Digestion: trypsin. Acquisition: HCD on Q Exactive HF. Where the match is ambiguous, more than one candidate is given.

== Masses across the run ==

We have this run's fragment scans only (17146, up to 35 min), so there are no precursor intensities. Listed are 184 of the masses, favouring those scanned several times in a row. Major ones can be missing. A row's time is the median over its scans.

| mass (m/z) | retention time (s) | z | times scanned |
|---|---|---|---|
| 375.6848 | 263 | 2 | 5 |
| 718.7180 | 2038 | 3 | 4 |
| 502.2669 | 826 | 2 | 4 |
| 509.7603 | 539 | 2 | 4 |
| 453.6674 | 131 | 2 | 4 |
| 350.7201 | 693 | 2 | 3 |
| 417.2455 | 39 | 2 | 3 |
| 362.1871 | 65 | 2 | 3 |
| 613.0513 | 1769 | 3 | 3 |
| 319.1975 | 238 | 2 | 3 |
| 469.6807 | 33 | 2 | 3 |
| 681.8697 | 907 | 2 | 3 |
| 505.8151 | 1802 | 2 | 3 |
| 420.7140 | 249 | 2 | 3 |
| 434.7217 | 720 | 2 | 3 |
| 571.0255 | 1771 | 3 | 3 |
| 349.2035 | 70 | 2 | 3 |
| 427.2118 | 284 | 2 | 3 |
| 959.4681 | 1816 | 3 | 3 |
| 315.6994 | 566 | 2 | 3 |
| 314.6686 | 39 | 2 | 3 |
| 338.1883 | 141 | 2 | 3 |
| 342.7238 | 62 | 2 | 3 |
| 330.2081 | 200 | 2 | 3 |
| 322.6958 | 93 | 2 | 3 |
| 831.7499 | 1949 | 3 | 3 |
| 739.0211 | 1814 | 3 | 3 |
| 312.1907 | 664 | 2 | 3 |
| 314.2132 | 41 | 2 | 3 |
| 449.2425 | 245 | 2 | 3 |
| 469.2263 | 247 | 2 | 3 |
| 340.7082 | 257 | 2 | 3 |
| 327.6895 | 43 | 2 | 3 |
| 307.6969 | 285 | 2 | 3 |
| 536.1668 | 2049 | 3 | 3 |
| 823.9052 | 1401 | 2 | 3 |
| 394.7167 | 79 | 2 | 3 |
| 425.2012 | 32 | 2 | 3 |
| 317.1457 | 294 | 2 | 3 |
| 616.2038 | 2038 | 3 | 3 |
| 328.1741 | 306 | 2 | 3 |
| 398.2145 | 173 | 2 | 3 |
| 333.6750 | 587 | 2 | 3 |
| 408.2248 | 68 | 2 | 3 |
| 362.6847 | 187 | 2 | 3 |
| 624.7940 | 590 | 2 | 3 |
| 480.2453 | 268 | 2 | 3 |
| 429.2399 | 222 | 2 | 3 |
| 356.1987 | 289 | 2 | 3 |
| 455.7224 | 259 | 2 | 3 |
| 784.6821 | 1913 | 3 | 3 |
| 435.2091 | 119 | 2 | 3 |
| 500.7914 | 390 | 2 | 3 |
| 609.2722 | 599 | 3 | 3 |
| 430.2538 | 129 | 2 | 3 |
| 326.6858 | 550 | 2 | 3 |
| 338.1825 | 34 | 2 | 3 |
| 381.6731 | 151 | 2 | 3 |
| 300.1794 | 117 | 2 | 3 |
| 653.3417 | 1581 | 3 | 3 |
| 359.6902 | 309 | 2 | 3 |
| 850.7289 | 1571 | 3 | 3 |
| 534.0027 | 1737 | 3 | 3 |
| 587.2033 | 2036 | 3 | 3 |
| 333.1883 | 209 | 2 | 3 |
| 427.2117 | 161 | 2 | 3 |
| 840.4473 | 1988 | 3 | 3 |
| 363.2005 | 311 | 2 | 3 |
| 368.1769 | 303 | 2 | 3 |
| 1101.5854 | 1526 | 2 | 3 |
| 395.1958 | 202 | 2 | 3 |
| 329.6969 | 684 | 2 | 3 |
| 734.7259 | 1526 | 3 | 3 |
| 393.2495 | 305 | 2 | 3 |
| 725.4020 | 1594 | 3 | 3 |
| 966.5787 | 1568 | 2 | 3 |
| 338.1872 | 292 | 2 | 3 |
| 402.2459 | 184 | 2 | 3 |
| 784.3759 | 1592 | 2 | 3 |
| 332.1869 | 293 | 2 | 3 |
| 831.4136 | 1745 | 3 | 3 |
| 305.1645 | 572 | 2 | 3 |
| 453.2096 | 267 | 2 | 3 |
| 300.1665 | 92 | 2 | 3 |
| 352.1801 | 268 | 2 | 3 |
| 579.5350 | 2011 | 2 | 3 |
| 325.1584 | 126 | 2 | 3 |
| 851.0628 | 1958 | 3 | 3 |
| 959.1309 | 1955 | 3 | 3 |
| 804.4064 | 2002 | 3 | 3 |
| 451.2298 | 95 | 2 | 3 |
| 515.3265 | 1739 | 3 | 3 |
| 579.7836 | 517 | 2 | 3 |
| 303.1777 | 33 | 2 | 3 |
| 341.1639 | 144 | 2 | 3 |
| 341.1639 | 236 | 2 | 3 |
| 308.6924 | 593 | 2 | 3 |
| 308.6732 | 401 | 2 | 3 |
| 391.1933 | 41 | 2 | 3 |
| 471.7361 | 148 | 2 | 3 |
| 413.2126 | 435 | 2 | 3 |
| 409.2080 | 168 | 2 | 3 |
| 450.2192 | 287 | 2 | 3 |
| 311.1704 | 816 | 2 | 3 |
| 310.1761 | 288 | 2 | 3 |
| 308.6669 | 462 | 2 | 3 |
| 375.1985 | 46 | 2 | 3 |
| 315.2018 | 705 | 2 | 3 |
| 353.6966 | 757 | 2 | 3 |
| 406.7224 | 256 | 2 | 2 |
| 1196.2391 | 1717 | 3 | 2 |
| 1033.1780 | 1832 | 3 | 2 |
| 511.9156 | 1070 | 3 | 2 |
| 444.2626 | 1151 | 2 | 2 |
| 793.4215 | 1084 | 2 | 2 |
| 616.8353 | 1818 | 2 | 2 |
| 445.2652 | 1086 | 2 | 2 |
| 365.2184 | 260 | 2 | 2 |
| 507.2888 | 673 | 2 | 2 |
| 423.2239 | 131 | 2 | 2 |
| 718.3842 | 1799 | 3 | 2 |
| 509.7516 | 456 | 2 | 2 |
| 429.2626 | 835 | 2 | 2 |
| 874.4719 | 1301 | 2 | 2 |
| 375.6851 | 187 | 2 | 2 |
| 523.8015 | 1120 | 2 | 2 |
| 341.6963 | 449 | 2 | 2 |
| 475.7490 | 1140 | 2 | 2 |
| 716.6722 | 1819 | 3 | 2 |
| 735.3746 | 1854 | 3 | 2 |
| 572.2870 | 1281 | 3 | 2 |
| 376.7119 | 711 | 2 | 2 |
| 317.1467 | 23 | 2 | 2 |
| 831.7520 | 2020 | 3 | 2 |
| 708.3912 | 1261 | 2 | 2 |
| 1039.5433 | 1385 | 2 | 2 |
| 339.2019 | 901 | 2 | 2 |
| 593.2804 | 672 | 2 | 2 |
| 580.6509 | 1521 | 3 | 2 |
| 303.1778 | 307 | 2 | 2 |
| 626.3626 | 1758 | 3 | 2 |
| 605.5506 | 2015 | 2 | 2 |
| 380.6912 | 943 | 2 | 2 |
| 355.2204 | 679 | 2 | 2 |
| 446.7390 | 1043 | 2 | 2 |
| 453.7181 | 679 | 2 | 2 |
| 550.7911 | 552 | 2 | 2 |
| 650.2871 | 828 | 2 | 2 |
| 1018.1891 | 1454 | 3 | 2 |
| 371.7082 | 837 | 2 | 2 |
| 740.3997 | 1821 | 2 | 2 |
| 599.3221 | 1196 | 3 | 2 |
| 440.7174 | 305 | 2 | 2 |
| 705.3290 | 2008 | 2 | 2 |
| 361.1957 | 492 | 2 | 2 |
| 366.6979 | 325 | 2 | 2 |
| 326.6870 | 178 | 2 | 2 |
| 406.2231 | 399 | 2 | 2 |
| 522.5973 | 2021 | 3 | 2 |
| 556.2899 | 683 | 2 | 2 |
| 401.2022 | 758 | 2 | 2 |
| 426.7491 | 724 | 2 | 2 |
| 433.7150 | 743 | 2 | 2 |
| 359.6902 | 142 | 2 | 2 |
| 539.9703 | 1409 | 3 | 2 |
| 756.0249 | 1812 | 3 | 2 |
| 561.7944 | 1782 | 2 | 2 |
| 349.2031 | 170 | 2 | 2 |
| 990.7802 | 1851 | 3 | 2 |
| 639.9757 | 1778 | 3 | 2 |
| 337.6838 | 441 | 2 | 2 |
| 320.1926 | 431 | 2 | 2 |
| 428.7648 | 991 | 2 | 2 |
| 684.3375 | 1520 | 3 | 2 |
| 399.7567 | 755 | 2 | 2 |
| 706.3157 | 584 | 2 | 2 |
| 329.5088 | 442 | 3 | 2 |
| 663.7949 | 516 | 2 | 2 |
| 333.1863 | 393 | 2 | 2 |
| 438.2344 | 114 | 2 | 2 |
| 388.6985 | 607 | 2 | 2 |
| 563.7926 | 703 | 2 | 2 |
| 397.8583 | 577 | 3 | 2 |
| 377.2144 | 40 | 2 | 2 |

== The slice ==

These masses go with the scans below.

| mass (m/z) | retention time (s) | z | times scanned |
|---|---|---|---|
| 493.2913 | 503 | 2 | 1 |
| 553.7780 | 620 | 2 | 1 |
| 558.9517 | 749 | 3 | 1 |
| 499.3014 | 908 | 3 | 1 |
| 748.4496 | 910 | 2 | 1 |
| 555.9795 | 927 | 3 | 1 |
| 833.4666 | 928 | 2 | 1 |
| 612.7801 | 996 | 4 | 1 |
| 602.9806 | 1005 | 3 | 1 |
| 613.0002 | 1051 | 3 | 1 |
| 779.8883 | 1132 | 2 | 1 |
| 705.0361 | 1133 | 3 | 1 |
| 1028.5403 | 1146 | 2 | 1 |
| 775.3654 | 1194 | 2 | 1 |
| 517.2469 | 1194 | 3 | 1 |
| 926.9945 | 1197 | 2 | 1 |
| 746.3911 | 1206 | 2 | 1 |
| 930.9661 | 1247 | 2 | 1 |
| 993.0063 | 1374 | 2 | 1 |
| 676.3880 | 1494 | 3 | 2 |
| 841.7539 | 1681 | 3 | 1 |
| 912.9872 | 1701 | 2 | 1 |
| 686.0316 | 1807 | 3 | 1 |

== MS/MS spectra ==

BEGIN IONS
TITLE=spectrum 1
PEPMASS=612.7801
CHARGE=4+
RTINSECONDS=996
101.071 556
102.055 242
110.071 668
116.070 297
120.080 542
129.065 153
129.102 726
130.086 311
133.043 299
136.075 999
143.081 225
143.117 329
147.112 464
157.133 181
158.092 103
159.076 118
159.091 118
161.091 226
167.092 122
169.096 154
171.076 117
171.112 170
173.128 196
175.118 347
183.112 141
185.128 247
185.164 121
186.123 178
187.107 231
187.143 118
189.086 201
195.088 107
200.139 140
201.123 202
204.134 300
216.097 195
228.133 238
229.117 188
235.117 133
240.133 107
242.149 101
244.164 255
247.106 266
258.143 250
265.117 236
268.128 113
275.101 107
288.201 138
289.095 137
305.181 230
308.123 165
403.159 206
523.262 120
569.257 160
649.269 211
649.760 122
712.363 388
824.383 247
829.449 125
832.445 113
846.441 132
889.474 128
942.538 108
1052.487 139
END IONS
Call: STVGHDLNLDVC[Carbamidomethyl]GAC[Carbamidomethyl]HPFYTGK, 0.90
Peaks accounted for: 147.112 = y1 | 204.134 = y2 | 305.181 = y3 | 712.363 = y6 | 569.257 = y10 2+ | 649.269 = y11 2+ | 189.086 = b2 | 824.383 = b8 | 1052.487 = b10 | 129.102 = y1-H2O | 130.086 = y1-NH3 | 186.123 = y2-H2O | 187.107 = y2-NH3 | 171.076 = b2-H2O | 161.091 = a2 | 240.133 = internal TVG-H2O | 258.143 = internal TVG | 289.095 = internal C[Carbamidomethyl]GA | 110.071 = Imm-H | 120.080 = Imm-F | 133.043 = Imm-C(cam) | 136.075 = Imm-Y

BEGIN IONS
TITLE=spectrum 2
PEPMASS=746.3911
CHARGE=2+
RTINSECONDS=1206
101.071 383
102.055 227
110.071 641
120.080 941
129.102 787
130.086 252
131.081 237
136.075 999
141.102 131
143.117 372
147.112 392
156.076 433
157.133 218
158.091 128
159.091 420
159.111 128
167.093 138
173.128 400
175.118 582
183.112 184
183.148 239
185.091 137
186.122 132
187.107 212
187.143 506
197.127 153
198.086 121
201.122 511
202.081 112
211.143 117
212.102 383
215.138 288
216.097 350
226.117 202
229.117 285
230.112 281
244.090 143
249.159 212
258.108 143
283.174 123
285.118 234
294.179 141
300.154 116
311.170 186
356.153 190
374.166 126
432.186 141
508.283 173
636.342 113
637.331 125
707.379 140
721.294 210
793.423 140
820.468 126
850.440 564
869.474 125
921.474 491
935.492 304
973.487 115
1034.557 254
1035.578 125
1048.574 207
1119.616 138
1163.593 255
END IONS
Call: GATVELAGGVEGYLR, 0.99
Peaks accounted for: 175.118 = y1 | 508.283 = y4 | 637.331 = y5 | 793.423 = y7 | 850.440 = y8 | 921.474 = y9 | 1034.557 = y10 | 1163.593 = y11 | 230.112 = b3 | 158.091 = y1-NH3 | 212.102 = b3-H2O | 311.170 = b4-H2O | 101.071 = a2 | 102.055 = Imm-E | 136.075 = Imm-Y

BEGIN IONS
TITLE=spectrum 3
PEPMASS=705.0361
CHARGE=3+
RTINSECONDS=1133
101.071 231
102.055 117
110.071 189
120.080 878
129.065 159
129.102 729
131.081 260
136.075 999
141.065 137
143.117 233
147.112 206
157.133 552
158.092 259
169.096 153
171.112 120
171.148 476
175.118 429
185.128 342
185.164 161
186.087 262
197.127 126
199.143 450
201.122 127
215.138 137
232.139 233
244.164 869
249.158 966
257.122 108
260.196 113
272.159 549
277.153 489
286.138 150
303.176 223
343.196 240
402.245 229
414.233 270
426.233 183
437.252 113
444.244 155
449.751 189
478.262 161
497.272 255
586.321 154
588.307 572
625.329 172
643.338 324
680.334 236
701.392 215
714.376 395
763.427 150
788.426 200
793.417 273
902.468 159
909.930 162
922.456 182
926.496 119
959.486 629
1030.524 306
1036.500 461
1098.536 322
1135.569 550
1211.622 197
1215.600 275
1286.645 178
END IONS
Call: [Carbamidomethyl]-TLATAAGAIAGGAAGNSIGEVAGR, 0.55
Peaks accounted for: 175.118 = y1 | 232.139 = y2 | 303.176 = y3 | 402.245 = y4 | 588.307 = y6 | 701.392 = y7 | 788.426 = y8 | 902.468 = y9 | 959.486 = y10 | 1030.524 = y11 | 1215.600 = y14 | 1286.645 = y15 | 272.159 = b2 | 343.196 = b3 | 444.244 = b4 | 586.321 = b6 | 643.338 = b7 | 714.376 = b8 | 1211.622 = b15 | 158.092 = y1-NH3 | 426.233 = b4-H2O | 497.272 = b5-H2O | 625.329 = b7-H2O | 131.081 = a1 | 244.164 = a2 | 186.087 = internal AGG | 257.122 = internal AGGA | 286.138 = internal GEV | 102.055 = Imm-E

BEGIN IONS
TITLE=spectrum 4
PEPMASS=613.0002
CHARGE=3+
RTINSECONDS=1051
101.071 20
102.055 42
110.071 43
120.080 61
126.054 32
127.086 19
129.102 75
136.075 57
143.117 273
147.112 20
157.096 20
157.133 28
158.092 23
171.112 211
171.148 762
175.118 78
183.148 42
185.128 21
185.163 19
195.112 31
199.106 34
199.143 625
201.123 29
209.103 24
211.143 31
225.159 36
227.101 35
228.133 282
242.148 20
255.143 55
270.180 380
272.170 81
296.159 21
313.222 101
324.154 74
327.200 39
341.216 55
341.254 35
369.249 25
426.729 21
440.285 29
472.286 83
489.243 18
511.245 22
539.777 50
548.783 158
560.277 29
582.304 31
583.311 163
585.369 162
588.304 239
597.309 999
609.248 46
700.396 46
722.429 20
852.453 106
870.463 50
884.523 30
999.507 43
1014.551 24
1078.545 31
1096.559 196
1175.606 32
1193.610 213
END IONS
Call: no confident match

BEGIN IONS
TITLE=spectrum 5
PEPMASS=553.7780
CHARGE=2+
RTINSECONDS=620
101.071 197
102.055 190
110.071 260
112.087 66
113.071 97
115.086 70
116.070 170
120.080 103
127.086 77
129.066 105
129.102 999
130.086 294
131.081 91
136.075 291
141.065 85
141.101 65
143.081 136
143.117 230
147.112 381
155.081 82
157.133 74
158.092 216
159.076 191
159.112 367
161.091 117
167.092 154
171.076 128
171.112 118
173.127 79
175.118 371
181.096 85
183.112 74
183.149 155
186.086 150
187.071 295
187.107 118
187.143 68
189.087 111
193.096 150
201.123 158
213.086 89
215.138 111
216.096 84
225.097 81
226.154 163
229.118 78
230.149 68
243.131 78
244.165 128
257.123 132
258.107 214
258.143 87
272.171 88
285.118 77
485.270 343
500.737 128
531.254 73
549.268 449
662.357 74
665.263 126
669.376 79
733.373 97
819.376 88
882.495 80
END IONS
Call: STNAALPGTM[Oxidation]K, 0.85
Peaks accounted for: 147.112 = y1 | 549.268 = y5 | 662.357 = y6 | 189.087 = b2 | 129.102 = y1-H2O | 130.086 = y1-NH3 | 230.149 = y2-CH4SO | 485.270 = y5-CH4SO | 531.254 = y5-H2O | 171.076 = b2-H2O | 285.118 = b3-H2O | 161.091 = a2

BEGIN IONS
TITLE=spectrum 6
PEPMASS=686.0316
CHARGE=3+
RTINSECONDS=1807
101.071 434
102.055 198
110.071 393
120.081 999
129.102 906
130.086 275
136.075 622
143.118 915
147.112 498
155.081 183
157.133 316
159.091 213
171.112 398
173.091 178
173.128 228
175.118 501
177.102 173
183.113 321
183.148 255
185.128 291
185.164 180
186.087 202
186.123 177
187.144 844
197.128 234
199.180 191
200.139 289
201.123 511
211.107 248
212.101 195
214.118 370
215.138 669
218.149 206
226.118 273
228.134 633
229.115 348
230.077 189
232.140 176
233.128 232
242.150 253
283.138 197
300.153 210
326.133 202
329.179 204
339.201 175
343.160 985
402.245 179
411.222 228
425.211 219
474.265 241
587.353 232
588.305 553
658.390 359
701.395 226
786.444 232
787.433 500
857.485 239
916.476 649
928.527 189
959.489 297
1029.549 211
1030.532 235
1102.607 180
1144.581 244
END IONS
Call: TLATAAGAIAGGAAGNSIGEVAGR, 0.90
Peaks accounted for: 175.118 = y1 | 232.140 = y2 | 402.245 = y4 | 588.305 = y6 | 701.395 = y7 | 959.489 = y10 | 1030.532 = y11 | 215.138 = b2 | 197.128 = b2-H2O | 187.144 = a2 | 102.055 = Imm-E

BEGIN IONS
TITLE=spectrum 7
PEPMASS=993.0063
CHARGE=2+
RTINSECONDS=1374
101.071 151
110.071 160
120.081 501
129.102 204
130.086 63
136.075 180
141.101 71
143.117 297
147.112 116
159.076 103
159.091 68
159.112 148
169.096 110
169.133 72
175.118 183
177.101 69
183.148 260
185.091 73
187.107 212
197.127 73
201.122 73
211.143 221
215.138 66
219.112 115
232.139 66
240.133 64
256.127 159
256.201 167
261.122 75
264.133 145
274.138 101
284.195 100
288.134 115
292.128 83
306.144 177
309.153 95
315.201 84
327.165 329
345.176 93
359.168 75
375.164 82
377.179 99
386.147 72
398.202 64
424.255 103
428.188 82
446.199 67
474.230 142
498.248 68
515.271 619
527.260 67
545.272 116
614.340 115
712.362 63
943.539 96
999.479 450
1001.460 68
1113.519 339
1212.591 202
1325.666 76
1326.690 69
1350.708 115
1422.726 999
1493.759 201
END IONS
Call: SVSAFAPIVNPC[Carbamidomethyl]QVPWGR, 0.99
Peaks accounted for: 175.118 = y1 | 232.139 = y2 | 515.271 = y4 | 614.340 = y5 | 999.479 = y8 | 1113.519 = y9 | 1212.591 = y10 | 1325.666 = y11 | 1422.726 = y12 | 1493.759 = y13 | 187.107 = b2 | 274.138 = b3 | 345.176 = b4 | 498.248 = y4-NH3 | 169.096 = b2-H2O | 256.127 = b3-H2O | 327.165 = b4-H2O | 474.230 = b5-H2O | 545.272 = b6-H2O | 159.112 = a2 | 159.076 = internal SA | 169.133 = internal VP-CO | 183.148 = internal PI-CO | 197.127 = internal VP | 211.143 = internal PI | 219.112 = internal AF | 288.134 = internal SAF-H2O | 306.144 = internal SAF | 377.179 = internal SAFA | 386.147 = internal PC[Carbamidomethyl]Q | 424.255 = internal PIVN | 101.071 = Imm-Q | 120.081 = Imm-F | 159.091 = Imm-W

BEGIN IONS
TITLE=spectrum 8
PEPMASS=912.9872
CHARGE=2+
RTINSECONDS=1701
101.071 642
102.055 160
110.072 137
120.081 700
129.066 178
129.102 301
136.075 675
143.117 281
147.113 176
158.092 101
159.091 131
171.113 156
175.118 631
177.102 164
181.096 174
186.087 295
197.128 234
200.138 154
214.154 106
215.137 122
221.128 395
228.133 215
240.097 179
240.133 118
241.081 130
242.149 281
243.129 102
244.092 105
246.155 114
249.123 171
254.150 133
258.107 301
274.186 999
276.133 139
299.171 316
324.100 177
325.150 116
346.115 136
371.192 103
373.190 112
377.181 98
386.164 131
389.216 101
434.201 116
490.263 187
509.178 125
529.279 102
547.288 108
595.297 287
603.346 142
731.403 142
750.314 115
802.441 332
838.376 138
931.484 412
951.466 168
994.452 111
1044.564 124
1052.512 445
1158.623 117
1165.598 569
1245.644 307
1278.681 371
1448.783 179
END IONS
Call: TFQGLILTLQDYWAR, 0.99
Peaks accounted for: 175.118 = y1 | 246.155 = y2 | 595.297 = y4 | 838.376 = y6 | 951.466 = y7 | 1052.512 = y8 | 1165.598 = y9 | 1278.681 = y10 | 1448.783 = y12 | 249.123 = b2 | 377.181 = b3 | 434.201 = b4 | 547.288 = b5 | 158.092 = y1-NH3 | 529.279 = b5-H2O | 221.128 = a2 | 299.171 = internal QGL | 101.071 = Imm-Q | 120.081 = Imm-F | 136.075 = Imm-Y | 159.091 = Imm-W
Another precursor seems to contribute: YC[Carbamidomethyl]GQLQMIQEQISNLEAQITDVR, charge 3, m/z 913.11; its peaks: 274.186 = y2 | 324.100 = b2 | 389.216 = y3 | 490.263 = y4 | 509.178 = b4 | 603.346 = y5 | 731.403 = y6 | 802.441 = y7 | 931.484 = y8 | 994.452 = b8 | 1044.564 = y9 | 1245.644 = y11

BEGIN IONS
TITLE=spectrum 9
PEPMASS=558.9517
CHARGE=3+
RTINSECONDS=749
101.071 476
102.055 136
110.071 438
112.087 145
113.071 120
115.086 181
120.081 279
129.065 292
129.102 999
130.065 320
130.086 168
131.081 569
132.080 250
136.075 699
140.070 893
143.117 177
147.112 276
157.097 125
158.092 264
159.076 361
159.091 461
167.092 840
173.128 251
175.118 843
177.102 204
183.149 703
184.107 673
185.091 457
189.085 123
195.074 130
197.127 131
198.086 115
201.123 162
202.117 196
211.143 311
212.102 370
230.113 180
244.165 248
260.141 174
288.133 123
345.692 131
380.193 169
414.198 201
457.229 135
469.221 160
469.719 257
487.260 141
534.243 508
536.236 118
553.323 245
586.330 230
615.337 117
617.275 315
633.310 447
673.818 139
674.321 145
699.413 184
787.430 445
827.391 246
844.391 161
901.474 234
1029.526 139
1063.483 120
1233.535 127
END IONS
Call: SATWTVQNPHGLHAR, 0.99
Peaks accounted for: 175.118 = y1 | 553.323 = y5 | 345.692 = y6 2+ | 787.430 = y7 | 901.474 = y8 | 1029.526 = y9 | 159.076 = b2 | 158.092 = y1-NH3 | 131.081 = a2 | 101.071 = Imm-Q | 110.071 = Imm-H | 112.087 = Imm-R-NH3 | 159.091 = Imm-W

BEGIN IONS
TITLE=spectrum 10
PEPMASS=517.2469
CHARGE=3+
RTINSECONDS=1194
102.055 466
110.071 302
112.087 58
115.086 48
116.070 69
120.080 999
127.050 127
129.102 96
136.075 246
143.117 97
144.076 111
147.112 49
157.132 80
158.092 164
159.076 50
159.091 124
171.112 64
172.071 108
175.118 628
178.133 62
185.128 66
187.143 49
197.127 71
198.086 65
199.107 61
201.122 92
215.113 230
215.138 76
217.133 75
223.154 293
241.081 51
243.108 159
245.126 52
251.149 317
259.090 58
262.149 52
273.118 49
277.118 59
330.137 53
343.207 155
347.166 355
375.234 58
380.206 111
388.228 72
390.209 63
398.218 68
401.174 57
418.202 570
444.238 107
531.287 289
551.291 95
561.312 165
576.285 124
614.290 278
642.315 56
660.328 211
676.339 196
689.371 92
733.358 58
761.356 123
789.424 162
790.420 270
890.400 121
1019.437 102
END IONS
Call: HIFTDFEELAGDR, 0.99
Peaks accounted for: 175.118 = y1 | 347.166 = y3 | 418.202 = y4 | 531.287 = y5 | 660.328 = y6 | 251.149 = b2 | 398.218 = b3 | 614.290 = b5 | 761.356 = b6 | 890.400 = b7 | 1019.437 = b8 | 158.092 = y1-NH3 | 273.118 = y2-NH3 | 330.137 = y3-NH3 | 401.174 = y4-NH3 | 642.315 = y6-H2O | 380.206 = b3-H2O | 223.154 = a2 | 733.358 = a6 | 157.132 = internal LA-CO | 185.128 = internal LA | 241.081 = internal EE-H2O | 259.090 = internal EE | 277.118 = internal FE | 102.055 = Imm-E | 110.071 = Imm-H | 112.087 = Imm-R-NH3 | 120.080 = Imm-F

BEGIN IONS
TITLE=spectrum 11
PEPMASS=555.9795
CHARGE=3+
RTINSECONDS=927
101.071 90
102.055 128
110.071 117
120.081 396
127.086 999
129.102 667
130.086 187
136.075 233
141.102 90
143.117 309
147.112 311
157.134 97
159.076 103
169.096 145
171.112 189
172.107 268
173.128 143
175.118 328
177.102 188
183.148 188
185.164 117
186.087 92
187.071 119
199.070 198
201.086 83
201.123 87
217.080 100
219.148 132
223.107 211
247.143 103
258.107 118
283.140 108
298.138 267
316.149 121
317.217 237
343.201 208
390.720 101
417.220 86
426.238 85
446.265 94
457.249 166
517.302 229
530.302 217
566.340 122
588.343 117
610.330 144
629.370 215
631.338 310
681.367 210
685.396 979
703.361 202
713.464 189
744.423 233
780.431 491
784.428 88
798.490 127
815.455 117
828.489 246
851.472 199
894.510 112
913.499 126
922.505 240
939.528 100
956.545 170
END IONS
Call: VAARPAVDAALNAEGLK, 0.99
Peaks accounted for: 147.112 = y1 | 317.217 = y3 | 446.265 = y4 | 517.302 = y5 | 631.338 = y6 | 744.423 = y7 | 815.455 = y8 | 171.112 = b2 | 566.340 = b6 | 780.431 = b8 | 390.720 = b8 2+ | 851.472 = b9 | 426.238 = b9 2+ | 922.505 = b10 | 129.102 = y1-H2O | 130.086 = y1-NH3 | 143.117 = a2 | 894.510 = a10 | 258.107 = internal DAA | 102.055 = Imm-E

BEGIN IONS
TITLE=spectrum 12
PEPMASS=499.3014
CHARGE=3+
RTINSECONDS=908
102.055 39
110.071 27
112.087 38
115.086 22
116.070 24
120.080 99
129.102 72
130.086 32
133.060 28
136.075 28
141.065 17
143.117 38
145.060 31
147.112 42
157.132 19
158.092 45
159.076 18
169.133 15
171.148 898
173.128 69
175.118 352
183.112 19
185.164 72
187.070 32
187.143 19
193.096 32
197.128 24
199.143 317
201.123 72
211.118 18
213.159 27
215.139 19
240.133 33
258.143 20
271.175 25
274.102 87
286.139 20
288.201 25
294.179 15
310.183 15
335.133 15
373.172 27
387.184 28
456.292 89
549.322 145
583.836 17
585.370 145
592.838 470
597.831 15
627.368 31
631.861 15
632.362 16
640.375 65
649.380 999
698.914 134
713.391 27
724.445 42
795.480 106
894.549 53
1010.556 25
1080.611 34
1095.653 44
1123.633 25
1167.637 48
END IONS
Call: VVLSGEVARPVTLR, 0.99
Peaks accounted for: 175.118 = y1 | 288.201 = y2 | 585.370 = y5 | 456.292 = y8 2+ | 549.322 = y10 2+ | 592.838 = y11 2+ | 649.380 = y12 2+ | 698.914 = y13 2+ | 199.143 = b2 | 158.092 = y1-NH3 | 271.175 = y2-NH3 | 724.445 = y6-NH3 | 795.480 = y7-NH3 | 894.549 = y8-NH3 | 1080.611 = y10-NH3 | 1167.637 = y11-NH3 | 583.836 = y11-H2O 2+ | 640.375 = y12-H2O 2+ | 171.148 = a2 | 145.060 = internal SG | 159.076 = internal GE-CO | 169.133 = internal PV-CO | 173.128 = internal LS-CO | 183.112 = internal LS-H2O | 185.164 = internal VL-CO | 187.070 = internal GE | 187.143 = internal TL-CO | 197.128 = internal PV | 201.123 = internal LS | 213.159 = internal VL | 215.139 = internal TL | 240.133 = internal LSG-H2O | 258.143 = internal LSG | 274.102 = internal SGE | 286.139 = internal GEV | 373.172 = internal SGEV | 387.184 = internal LSGE | 102.055 = Imm-E | 112.087 = Imm-R-NH3

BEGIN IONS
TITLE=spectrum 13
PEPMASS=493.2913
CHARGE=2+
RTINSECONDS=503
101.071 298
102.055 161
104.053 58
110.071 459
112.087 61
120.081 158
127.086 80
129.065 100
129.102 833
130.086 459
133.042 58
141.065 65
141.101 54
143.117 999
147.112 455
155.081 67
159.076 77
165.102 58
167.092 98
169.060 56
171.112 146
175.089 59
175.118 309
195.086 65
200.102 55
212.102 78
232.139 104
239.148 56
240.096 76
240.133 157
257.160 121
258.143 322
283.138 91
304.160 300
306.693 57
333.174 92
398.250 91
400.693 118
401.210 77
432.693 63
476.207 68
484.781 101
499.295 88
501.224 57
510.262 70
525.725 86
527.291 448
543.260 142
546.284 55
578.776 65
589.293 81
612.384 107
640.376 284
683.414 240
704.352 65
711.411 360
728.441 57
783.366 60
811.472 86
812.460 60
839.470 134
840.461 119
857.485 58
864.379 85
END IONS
Call: RLQEIAQK, 0.99
Peaks accounted for: 147.112 = y1 | 398.250 = b3 | 527.291 = b4 | 640.376 = b5 | 711.411 = b6 | 839.470 = b7 | 129.102 = y1-H2O | 130.086 = y1-NH3 | 257.160 = y2-H2O | 258.143 = y2-NH3 | 510.262 = b4-NH3 | 499.295 = a4 | 612.384 = a5 | 683.414 = a6 | 811.472 = a7 | 484.781 = p-NH3 2+ | 101.071 = Imm-Q | 102.055 = Imm-E | 112.087 = Imm-R-NH3

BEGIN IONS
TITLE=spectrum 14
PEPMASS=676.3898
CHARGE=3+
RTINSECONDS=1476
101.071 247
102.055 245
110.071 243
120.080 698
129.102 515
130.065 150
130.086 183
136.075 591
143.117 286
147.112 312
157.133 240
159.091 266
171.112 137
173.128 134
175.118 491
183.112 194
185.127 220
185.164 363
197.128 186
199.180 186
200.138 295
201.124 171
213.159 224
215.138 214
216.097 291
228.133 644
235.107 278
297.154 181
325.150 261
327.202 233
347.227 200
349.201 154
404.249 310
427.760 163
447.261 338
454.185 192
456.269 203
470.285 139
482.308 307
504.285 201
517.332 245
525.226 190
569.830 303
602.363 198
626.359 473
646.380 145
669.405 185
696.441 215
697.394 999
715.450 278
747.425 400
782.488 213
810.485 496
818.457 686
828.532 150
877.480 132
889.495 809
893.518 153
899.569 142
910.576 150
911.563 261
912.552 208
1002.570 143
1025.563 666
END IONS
Call: RLAVGEALTNLAATEIGSLK, 0.99
Peaks accounted for: 147.112 = y1 | 347.227 = y3 | 404.249 = y4 | 517.332 = y5 | 646.380 = y6 | 747.425 = y7 | 818.457 = y8 | 889.495 = y9 | 1002.570 = y10 | 626.359 = b6 | 697.394 = b7 | 349.201 = b7 2+ | 810.485 = b8 | 456.269 = b9 2+ | 1025.563 = b10 | 569.830 = b11 2+ | 129.102 = y1-H2O | 130.086 = y1-NH3 | 893.518 = b9-H2O | 447.261 = b9-H2O 2+ | 504.285 = b10-H2O 2+ | 669.405 = a7 | 782.488 = a8 | 228.133 = internal AVG | 102.055 = Imm-E

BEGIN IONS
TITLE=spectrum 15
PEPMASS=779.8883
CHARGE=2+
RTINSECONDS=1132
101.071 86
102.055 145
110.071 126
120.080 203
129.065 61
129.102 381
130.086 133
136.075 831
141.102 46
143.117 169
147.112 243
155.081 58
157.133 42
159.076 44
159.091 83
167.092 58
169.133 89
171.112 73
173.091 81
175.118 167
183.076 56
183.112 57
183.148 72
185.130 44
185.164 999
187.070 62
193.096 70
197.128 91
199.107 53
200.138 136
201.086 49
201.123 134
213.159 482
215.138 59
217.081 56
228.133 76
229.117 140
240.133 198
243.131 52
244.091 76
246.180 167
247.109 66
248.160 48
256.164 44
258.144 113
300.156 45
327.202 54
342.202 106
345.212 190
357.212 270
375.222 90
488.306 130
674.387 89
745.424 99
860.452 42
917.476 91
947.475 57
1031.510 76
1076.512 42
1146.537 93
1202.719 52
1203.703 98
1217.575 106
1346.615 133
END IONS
Call: IVEADNGDAWLEVK, 0.99
Peaks accounted for: 147.112 = y1 | 246.180 = y2 | 375.222 = y3 | 488.306 = y4 | 674.387 = y5 | 745.424 = y6 | 860.452 = y7 | 917.476 = y8 | 1031.510 = y9 | 1146.537 = y10 | 1217.575 = y11 | 1346.615 = y12 | 213.159 = b2 | 342.202 = b3 | 129.102 = y1-H2O | 130.086 = y1-NH3 | 357.212 = y3-H2O | 185.164 = a2 | 159.076 = internal AD-CO | 173.091 = internal EA-CO | 183.076 = internal EA-H2O | 187.070 = internal AD | 201.086 = internal EA | 201.123 = internal VE-CO | 215.138 = internal LE-CO | 229.117 = internal VE | 243.131 = internal LE | 244.091 = internal GDA | 300.156 = internal VEA | 102.055 = Imm-E | 159.091 = Imm-W

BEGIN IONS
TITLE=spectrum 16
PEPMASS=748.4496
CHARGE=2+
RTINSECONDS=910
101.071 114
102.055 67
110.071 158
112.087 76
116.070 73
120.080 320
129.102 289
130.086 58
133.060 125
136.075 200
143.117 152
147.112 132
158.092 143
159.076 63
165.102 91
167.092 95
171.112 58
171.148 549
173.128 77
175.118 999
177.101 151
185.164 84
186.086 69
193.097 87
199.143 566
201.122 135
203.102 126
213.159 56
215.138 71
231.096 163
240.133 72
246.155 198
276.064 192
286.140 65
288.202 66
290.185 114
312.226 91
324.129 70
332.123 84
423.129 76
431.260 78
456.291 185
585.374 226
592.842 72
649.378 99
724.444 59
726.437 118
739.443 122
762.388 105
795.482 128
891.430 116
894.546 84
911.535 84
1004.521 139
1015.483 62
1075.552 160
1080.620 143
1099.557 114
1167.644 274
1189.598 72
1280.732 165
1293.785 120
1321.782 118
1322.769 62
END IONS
Same neutral mass as scan 12, at another charge and at about the same time. Recurring here: scan 12's b2, y1, y2, y5, y8 2+, y11 2+ and y12 2+.
Call: VVLSGEVARPVTLR, 0.90
Peaks accounted for: 175.118 = y1 | 288.202 = y2 | 585.374 = y5 | 456.291 = y8 2+ | 592.842 = y11 2+ | 649.378 = y12 2+ | 199.143 = b2 | 312.226 = b3 | 911.535 = b9 | 1321.782 = b13 | 158.092 = y1-NH3 | 724.444 = y6-NH3 | 795.482 = y7-NH3 | 894.546 = y8-NH3 | 1080.620 = y10-NH3 | 1167.644 = y11-NH3 | 1280.732 = y12-NH3 | 171.148 = a2 | 1293.785 = a13 | 739.443 = p-H2O 2+ | 143.117 = internal VA-CO | 171.112 = internal VA | 173.128 = internal LS-CO | 185.164 = internal VL-CO | 201.122 = internal LS | 213.159 = internal VL | 215.138 = internal TL | 286.140 = internal GEV | 102.055 = Imm-E | 112.087 = Imm-R-NH3

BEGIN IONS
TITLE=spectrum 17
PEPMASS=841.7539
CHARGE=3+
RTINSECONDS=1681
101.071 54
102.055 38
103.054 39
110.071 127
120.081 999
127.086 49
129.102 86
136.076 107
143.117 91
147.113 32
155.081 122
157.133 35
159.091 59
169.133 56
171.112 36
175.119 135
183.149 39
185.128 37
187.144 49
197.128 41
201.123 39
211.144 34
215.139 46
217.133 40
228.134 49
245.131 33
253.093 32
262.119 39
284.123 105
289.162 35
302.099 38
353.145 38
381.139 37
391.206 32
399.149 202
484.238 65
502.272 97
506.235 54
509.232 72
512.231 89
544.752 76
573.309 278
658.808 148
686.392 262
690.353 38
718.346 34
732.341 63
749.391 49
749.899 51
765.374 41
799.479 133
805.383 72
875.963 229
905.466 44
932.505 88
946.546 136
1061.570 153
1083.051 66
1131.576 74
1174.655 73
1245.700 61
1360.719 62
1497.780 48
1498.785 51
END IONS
Call: GGFPGEDLPGVHDALDFLIANVNR, 0.99
Peaks accounted for: 175.119 = y1 | 289.162 = y2 | 502.272 = y4 | 573.309 = y5 | 686.392 = y6 | 799.479 = y7 | 946.546 = y8 | 1061.570 = y9 | 1174.655 = y10 | 1245.700 = y11 | 1360.719 = y12 | 1497.780 = y13 | 749.391 = y13 2+ | 875.963 = y16 2+ | 932.505 = y17 2+ | 1083.051 = y20 2+ | 1131.576 = y21 2+ | 262.119 = b3 | 127.086 = internal PG-CO | 155.081 = internal PG | 157.133 = internal AL-CO | 183.149 = internal LP-CO | 185.128 = internal AL | 211.144 = internal LP | 253.093 = internal HD | 284.123 = internal PGE | 302.099 = internal GED | 391.206 = internal PGVH | 399.149 = internal PGED | 506.235 = internal PGVHD | 512.231 = internal PGEDL | 102.055 = Imm-E | 110.071 = Imm-H | 120.081 = Imm-F | 749.899 = y13 2+ isotope | 1498.785 = y13 isotope

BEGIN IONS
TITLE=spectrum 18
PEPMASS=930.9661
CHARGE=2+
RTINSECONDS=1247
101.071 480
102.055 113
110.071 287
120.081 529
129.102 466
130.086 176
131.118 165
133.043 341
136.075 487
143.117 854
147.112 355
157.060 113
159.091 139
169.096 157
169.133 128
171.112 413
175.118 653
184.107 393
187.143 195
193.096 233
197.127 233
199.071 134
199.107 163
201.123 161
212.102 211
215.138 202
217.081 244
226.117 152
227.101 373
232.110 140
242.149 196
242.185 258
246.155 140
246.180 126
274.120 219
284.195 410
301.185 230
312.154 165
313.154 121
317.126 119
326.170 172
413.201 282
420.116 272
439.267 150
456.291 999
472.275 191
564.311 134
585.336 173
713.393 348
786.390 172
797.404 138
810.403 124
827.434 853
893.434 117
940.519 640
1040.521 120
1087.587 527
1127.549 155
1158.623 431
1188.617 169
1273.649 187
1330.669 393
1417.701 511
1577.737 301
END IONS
Call: GLIC[Carbamidomethyl]SGDAFINGAEPLAR, 0.99
Peaks accounted for: 175.118 = y1 | 246.155 = y2 | 456.291 = y4 | 585.336 = y5 | 713.393 = y7 | 827.434 = y8 | 940.519 = y9 | 1087.587 = y10 | 1158.623 = y11 | 1273.649 = y12 | 1330.669 = y13 | 1417.701 = y14 | 1577.737 = y15 | 171.112 = b2 | 284.195 = b3 | 439.267 = y4-NH3 | 810.403 = y8-NH3 | 143.117 = a2 | 199.107 = internal EP-CO | 227.101 = internal EP | 274.120 = internal IC[Carbamidomethyl] | 420.116 = internal C[Carbamidomethyl]SGD | 102.055 = Imm-E | 120.081 = Imm-F | 133.043 = Imm-C(cam)

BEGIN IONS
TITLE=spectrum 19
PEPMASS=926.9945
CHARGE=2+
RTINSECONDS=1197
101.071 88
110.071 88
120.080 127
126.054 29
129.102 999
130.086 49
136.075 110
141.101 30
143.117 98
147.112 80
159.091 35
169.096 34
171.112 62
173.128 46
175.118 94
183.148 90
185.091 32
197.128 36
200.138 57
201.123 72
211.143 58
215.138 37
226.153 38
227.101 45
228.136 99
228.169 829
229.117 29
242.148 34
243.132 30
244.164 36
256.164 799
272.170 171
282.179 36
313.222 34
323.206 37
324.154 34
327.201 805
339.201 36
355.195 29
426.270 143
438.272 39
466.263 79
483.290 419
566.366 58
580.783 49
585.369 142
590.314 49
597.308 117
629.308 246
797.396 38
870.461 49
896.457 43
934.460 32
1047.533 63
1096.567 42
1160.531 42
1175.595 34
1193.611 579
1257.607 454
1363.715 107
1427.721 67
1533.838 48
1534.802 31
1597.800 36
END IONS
Call: [Carbamidomethyl]-VVAVGLPPESM[Oxidation]DLSIPR, 0.70
Peaks accounted for: 175.118 = y1 | 272.170 = y2 | 585.369 = y5 | 934.460 = y8 | 580.783 = y10 2+ | 1257.607 = y11 | 629.308 = y11 2+ | 1427.721 = y13 | 256.164 = b2 | 327.201 = b3 | 426.270 = b4 | 483.290 = b5 | 870.461 = y8-CH4SO | 1193.611 = y11-CH4SO | 597.308 = y11-CH4SO 2+ | 1363.715 = y13-CH4SO | 129.102 = a1 | 228.169 = a2 | 143.117 = internal VA-CO | 171.112 = internal VA | 173.128 = internal LS-CO | 183.148 = internal LP-CO | 201.123 = internal LS | 211.143 = internal LP | 227.101 = internal PE | 229.117 = internal DL | 324.154 = internal PPE

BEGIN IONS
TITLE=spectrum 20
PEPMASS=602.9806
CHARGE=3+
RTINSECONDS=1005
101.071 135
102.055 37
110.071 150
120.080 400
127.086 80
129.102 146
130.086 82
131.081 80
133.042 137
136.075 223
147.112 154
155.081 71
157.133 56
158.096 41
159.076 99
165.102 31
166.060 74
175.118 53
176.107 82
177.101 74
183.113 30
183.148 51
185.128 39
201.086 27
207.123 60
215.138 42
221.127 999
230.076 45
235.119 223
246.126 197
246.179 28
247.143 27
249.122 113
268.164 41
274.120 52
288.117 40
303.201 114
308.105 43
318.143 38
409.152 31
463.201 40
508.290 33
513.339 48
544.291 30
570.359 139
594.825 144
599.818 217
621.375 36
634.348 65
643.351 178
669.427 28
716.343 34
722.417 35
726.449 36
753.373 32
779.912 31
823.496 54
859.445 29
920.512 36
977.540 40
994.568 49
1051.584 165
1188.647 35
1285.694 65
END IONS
Call: TFC[Carbamidomethyl]IPHGGGGPGVGPIGVK, 0.99
Peaks accounted for: 147.112 = y1 | 246.179 = y2 | 303.201 = y3 | 513.339 = y5 | 570.359 = y6 | 669.427 = y7 | 726.449 = y8 | 823.496 = y9 | 994.568 = y12 | 1051.584 = y13 | 1188.647 = y14 | 594.825 = y14 2+ | 1285.694 = y15 | 643.351 = y15 2+ | 779.912 = y17 2+ | 249.122 = b2 | 409.152 = b3 | 129.102 = y1-H2O | 130.086 = y1-NH3 | 920.512 = y11-NH3 | 977.540 = y12-NH3 | 221.127 = a2 | 127.086 = internal GP-CO | 155.081 = internal GP | 207.123 = internal PH-CO | 235.119 = internal PH | 246.126 = internal C[Carbamidomethyl]I-CO | 268.164 = internal GPI | 274.120 = internal C[Carbamidomethyl]I | 308.105 = internal FC[Carbamidomethyl] | 463.201 = internal PHGGGG | 110.071 = Imm-H | 120.080 = Imm-F | 133.042 = Imm-C(cam)

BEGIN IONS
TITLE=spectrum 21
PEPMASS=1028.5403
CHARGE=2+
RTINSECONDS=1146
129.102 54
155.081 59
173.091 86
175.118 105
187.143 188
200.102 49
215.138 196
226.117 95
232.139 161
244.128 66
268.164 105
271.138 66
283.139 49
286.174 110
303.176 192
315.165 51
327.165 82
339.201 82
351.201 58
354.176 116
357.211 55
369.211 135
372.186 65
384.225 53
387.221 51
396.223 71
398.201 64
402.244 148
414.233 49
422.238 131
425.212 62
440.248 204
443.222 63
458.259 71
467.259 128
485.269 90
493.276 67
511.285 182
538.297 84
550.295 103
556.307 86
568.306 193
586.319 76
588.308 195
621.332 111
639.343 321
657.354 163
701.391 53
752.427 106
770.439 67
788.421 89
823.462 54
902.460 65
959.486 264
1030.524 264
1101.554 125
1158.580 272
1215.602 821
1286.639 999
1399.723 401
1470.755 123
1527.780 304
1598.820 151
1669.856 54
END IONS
The same neutral mass as scan 6, at another charge, but 11 min earlier. Shared peaks include scan 6's b2, y1, y2, y4, y6, y7, y10 and y11.
Call: TLATAAGAIAGGAAGNSIGEVAGR, 0.99
Peaks accounted for: 175.118 = y1 | 232.139 = y2 | 303.176 = y3 | 402.244 = y4 | 588.308 = y6 | 701.391 = y7 | 788.421 = y8 | 902.460 = y9 | 959.486 = y10 | 1030.524 = y11 | 1101.554 = y12 | 1158.580 = y13 | 1215.602 = y14 | 1286.639 = y15 | 1399.723 = y16 | 1470.755 = y17 | 1527.780 = y18 | 1598.820 = y19 | 1669.856 = y20 | 215.138 = b2 | 286.174 = b3 | 387.221 = b4 | 458.259 = b5 | 586.319 = b7 | 657.354 = b8 | 770.439 = b9 | 268.164 = b3-H2O | 369.211 = b4-H2O | 440.248 = b5-H2O | 511.285 = b6-H2O | 568.306 = b7-H2O | 639.343 = b8-H2O | 752.427 = b9-H2O | 823.462 = b10-H2O | 187.143 = a2 | 155.081 = internal AT-H2O | 173.091 = internal AT | 200.102 = internal AAG | 226.117 = internal ATA-H2O | 244.128 = internal ATA | 271.138 = internal AAGA | 315.165 = internal NSI | 357.211 = internal LATA | 372.186 = internal GNSI

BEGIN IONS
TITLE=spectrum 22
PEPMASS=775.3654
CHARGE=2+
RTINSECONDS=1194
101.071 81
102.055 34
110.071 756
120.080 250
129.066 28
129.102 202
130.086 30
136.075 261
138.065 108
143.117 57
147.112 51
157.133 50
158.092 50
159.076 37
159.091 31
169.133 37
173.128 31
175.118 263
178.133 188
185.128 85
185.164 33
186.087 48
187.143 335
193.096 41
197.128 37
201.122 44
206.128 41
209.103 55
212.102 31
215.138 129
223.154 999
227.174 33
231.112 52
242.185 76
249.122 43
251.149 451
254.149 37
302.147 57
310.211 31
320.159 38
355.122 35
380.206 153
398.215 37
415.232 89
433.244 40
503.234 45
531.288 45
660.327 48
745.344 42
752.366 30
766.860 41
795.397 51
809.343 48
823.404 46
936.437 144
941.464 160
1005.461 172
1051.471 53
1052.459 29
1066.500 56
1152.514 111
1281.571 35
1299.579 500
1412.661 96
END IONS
Same neutral mass as scan 10, in a different charge state and at about the same time. Recurring here: that scan's b2, b3, y1, y5 and y6.
Call: HIFTDFEELAGDR, 0.99
Peaks accounted for: 175.118 = y1 | 531.288 = y5 | 660.327 = y6 | 936.437 = y8 | 1051.471 = y9 | 1152.514 = y10 | 1299.579 = y11 | 1412.661 = y12 | 251.149 = b2 | 398.215 = b3 | 158.092 = y1-NH3 | 1281.571 = y11-H2O | 380.206 = b3-H2O | 223.154 = a2 | 101.071 = internal AG-CO | 129.066 = internal AG | 157.133 = internal LA-CO | 185.128 = internal LA | 231.112 = internal FT-H2O | 249.122 = internal FT | 102.055 = Imm-E | 110.071 = Imm-H | 120.080 = Imm-F

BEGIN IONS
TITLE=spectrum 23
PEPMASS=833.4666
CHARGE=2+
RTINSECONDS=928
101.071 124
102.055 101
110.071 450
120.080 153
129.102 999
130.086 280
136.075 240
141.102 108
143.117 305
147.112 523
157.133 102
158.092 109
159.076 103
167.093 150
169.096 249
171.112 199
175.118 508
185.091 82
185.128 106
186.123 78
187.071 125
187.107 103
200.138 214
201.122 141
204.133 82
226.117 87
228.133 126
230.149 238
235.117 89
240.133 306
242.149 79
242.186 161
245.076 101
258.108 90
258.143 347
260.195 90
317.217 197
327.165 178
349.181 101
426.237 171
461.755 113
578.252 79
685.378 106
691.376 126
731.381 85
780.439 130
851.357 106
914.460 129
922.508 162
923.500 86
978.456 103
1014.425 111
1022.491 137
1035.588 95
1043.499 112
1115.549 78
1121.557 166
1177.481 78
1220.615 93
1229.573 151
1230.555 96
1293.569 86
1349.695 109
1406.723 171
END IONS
The same neutral mass as scan 11, at another charge and at about the same time. The peaks in common include that scan's b2, b8, b9 2+, b10, y1 and y3.
Call: VAARPAVDAALNAEGLK, 0.99
Peaks accounted for: 147.112 = y1 | 260.195 = y2 | 317.217 = y3 | 171.112 = b2 | 242.149 = b3 | 780.439 = b8 | 426.237 = b9 2+ | 922.508 = b10 | 461.755 = b10 2+ | 1035.588 = b11 | 1349.695 = b14 | 1406.723 = b15 | 129.102 = y1-H2O | 130.086 = y1-NH3 | 242.186 = y2-H2O | 143.117 = a2 | 258.108 = internal DAA | 102.055 = Imm-E

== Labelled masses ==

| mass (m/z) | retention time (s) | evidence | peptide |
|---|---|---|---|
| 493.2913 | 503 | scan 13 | RLQEIAQK |
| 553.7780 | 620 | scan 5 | STNAALPGTM[Oxidation]K |
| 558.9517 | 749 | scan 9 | SATWTVQNPHGLHAR |
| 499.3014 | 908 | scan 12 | VVLSGEVARPVTLR |
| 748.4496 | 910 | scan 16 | VVLSGEVARPVTLR |
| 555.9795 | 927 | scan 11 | VAARPAVDAALNAEGLK |
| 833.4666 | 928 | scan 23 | VAARPAVDAALNAEGLK |
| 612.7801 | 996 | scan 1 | STVGHDLNLDVC[Carbamidomethyl]GAC[Carbamidomethyl]HPFYTGK |
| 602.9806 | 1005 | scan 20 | TFC[Carbamidomethyl]IPHGGGGPGVGPIGVK |
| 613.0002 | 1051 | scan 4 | unlabelled |
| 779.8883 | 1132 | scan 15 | IVEADNGDAWLEVK |
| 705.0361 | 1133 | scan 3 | [Carbamidomethyl]-TLATAAGAIAGGAAGNSIGEVAGR (uncertain) |
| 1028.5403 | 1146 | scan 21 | TLATAAGAIAGGAAGNSIGEVAGR |
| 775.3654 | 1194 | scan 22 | HIFTDFEELAGDR |
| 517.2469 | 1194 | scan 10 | HIFTDFEELAGDR |
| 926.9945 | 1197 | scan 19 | [Carbamidomethyl]-VVAVGLPPESM[Oxidation]DLSIPR (uncertain) |
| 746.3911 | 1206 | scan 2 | GATVELAGGVEGYLR |
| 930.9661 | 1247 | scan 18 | GLIC[Carbamidomethyl]SGDAFINGAEPLAR |
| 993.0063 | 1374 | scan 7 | SVSAFAPIVNPC[Carbamidomethyl]QVPWGR |
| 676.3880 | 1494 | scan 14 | RLAVGEALTNLAATEIGSLK |
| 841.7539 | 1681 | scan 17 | GGFPGEDLPGVHDALDFLIANVNR |
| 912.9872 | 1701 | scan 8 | TFQGLILTLQDYWAR |
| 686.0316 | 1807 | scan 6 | TLATAAGAIAGGAAGNSIGEVAGR |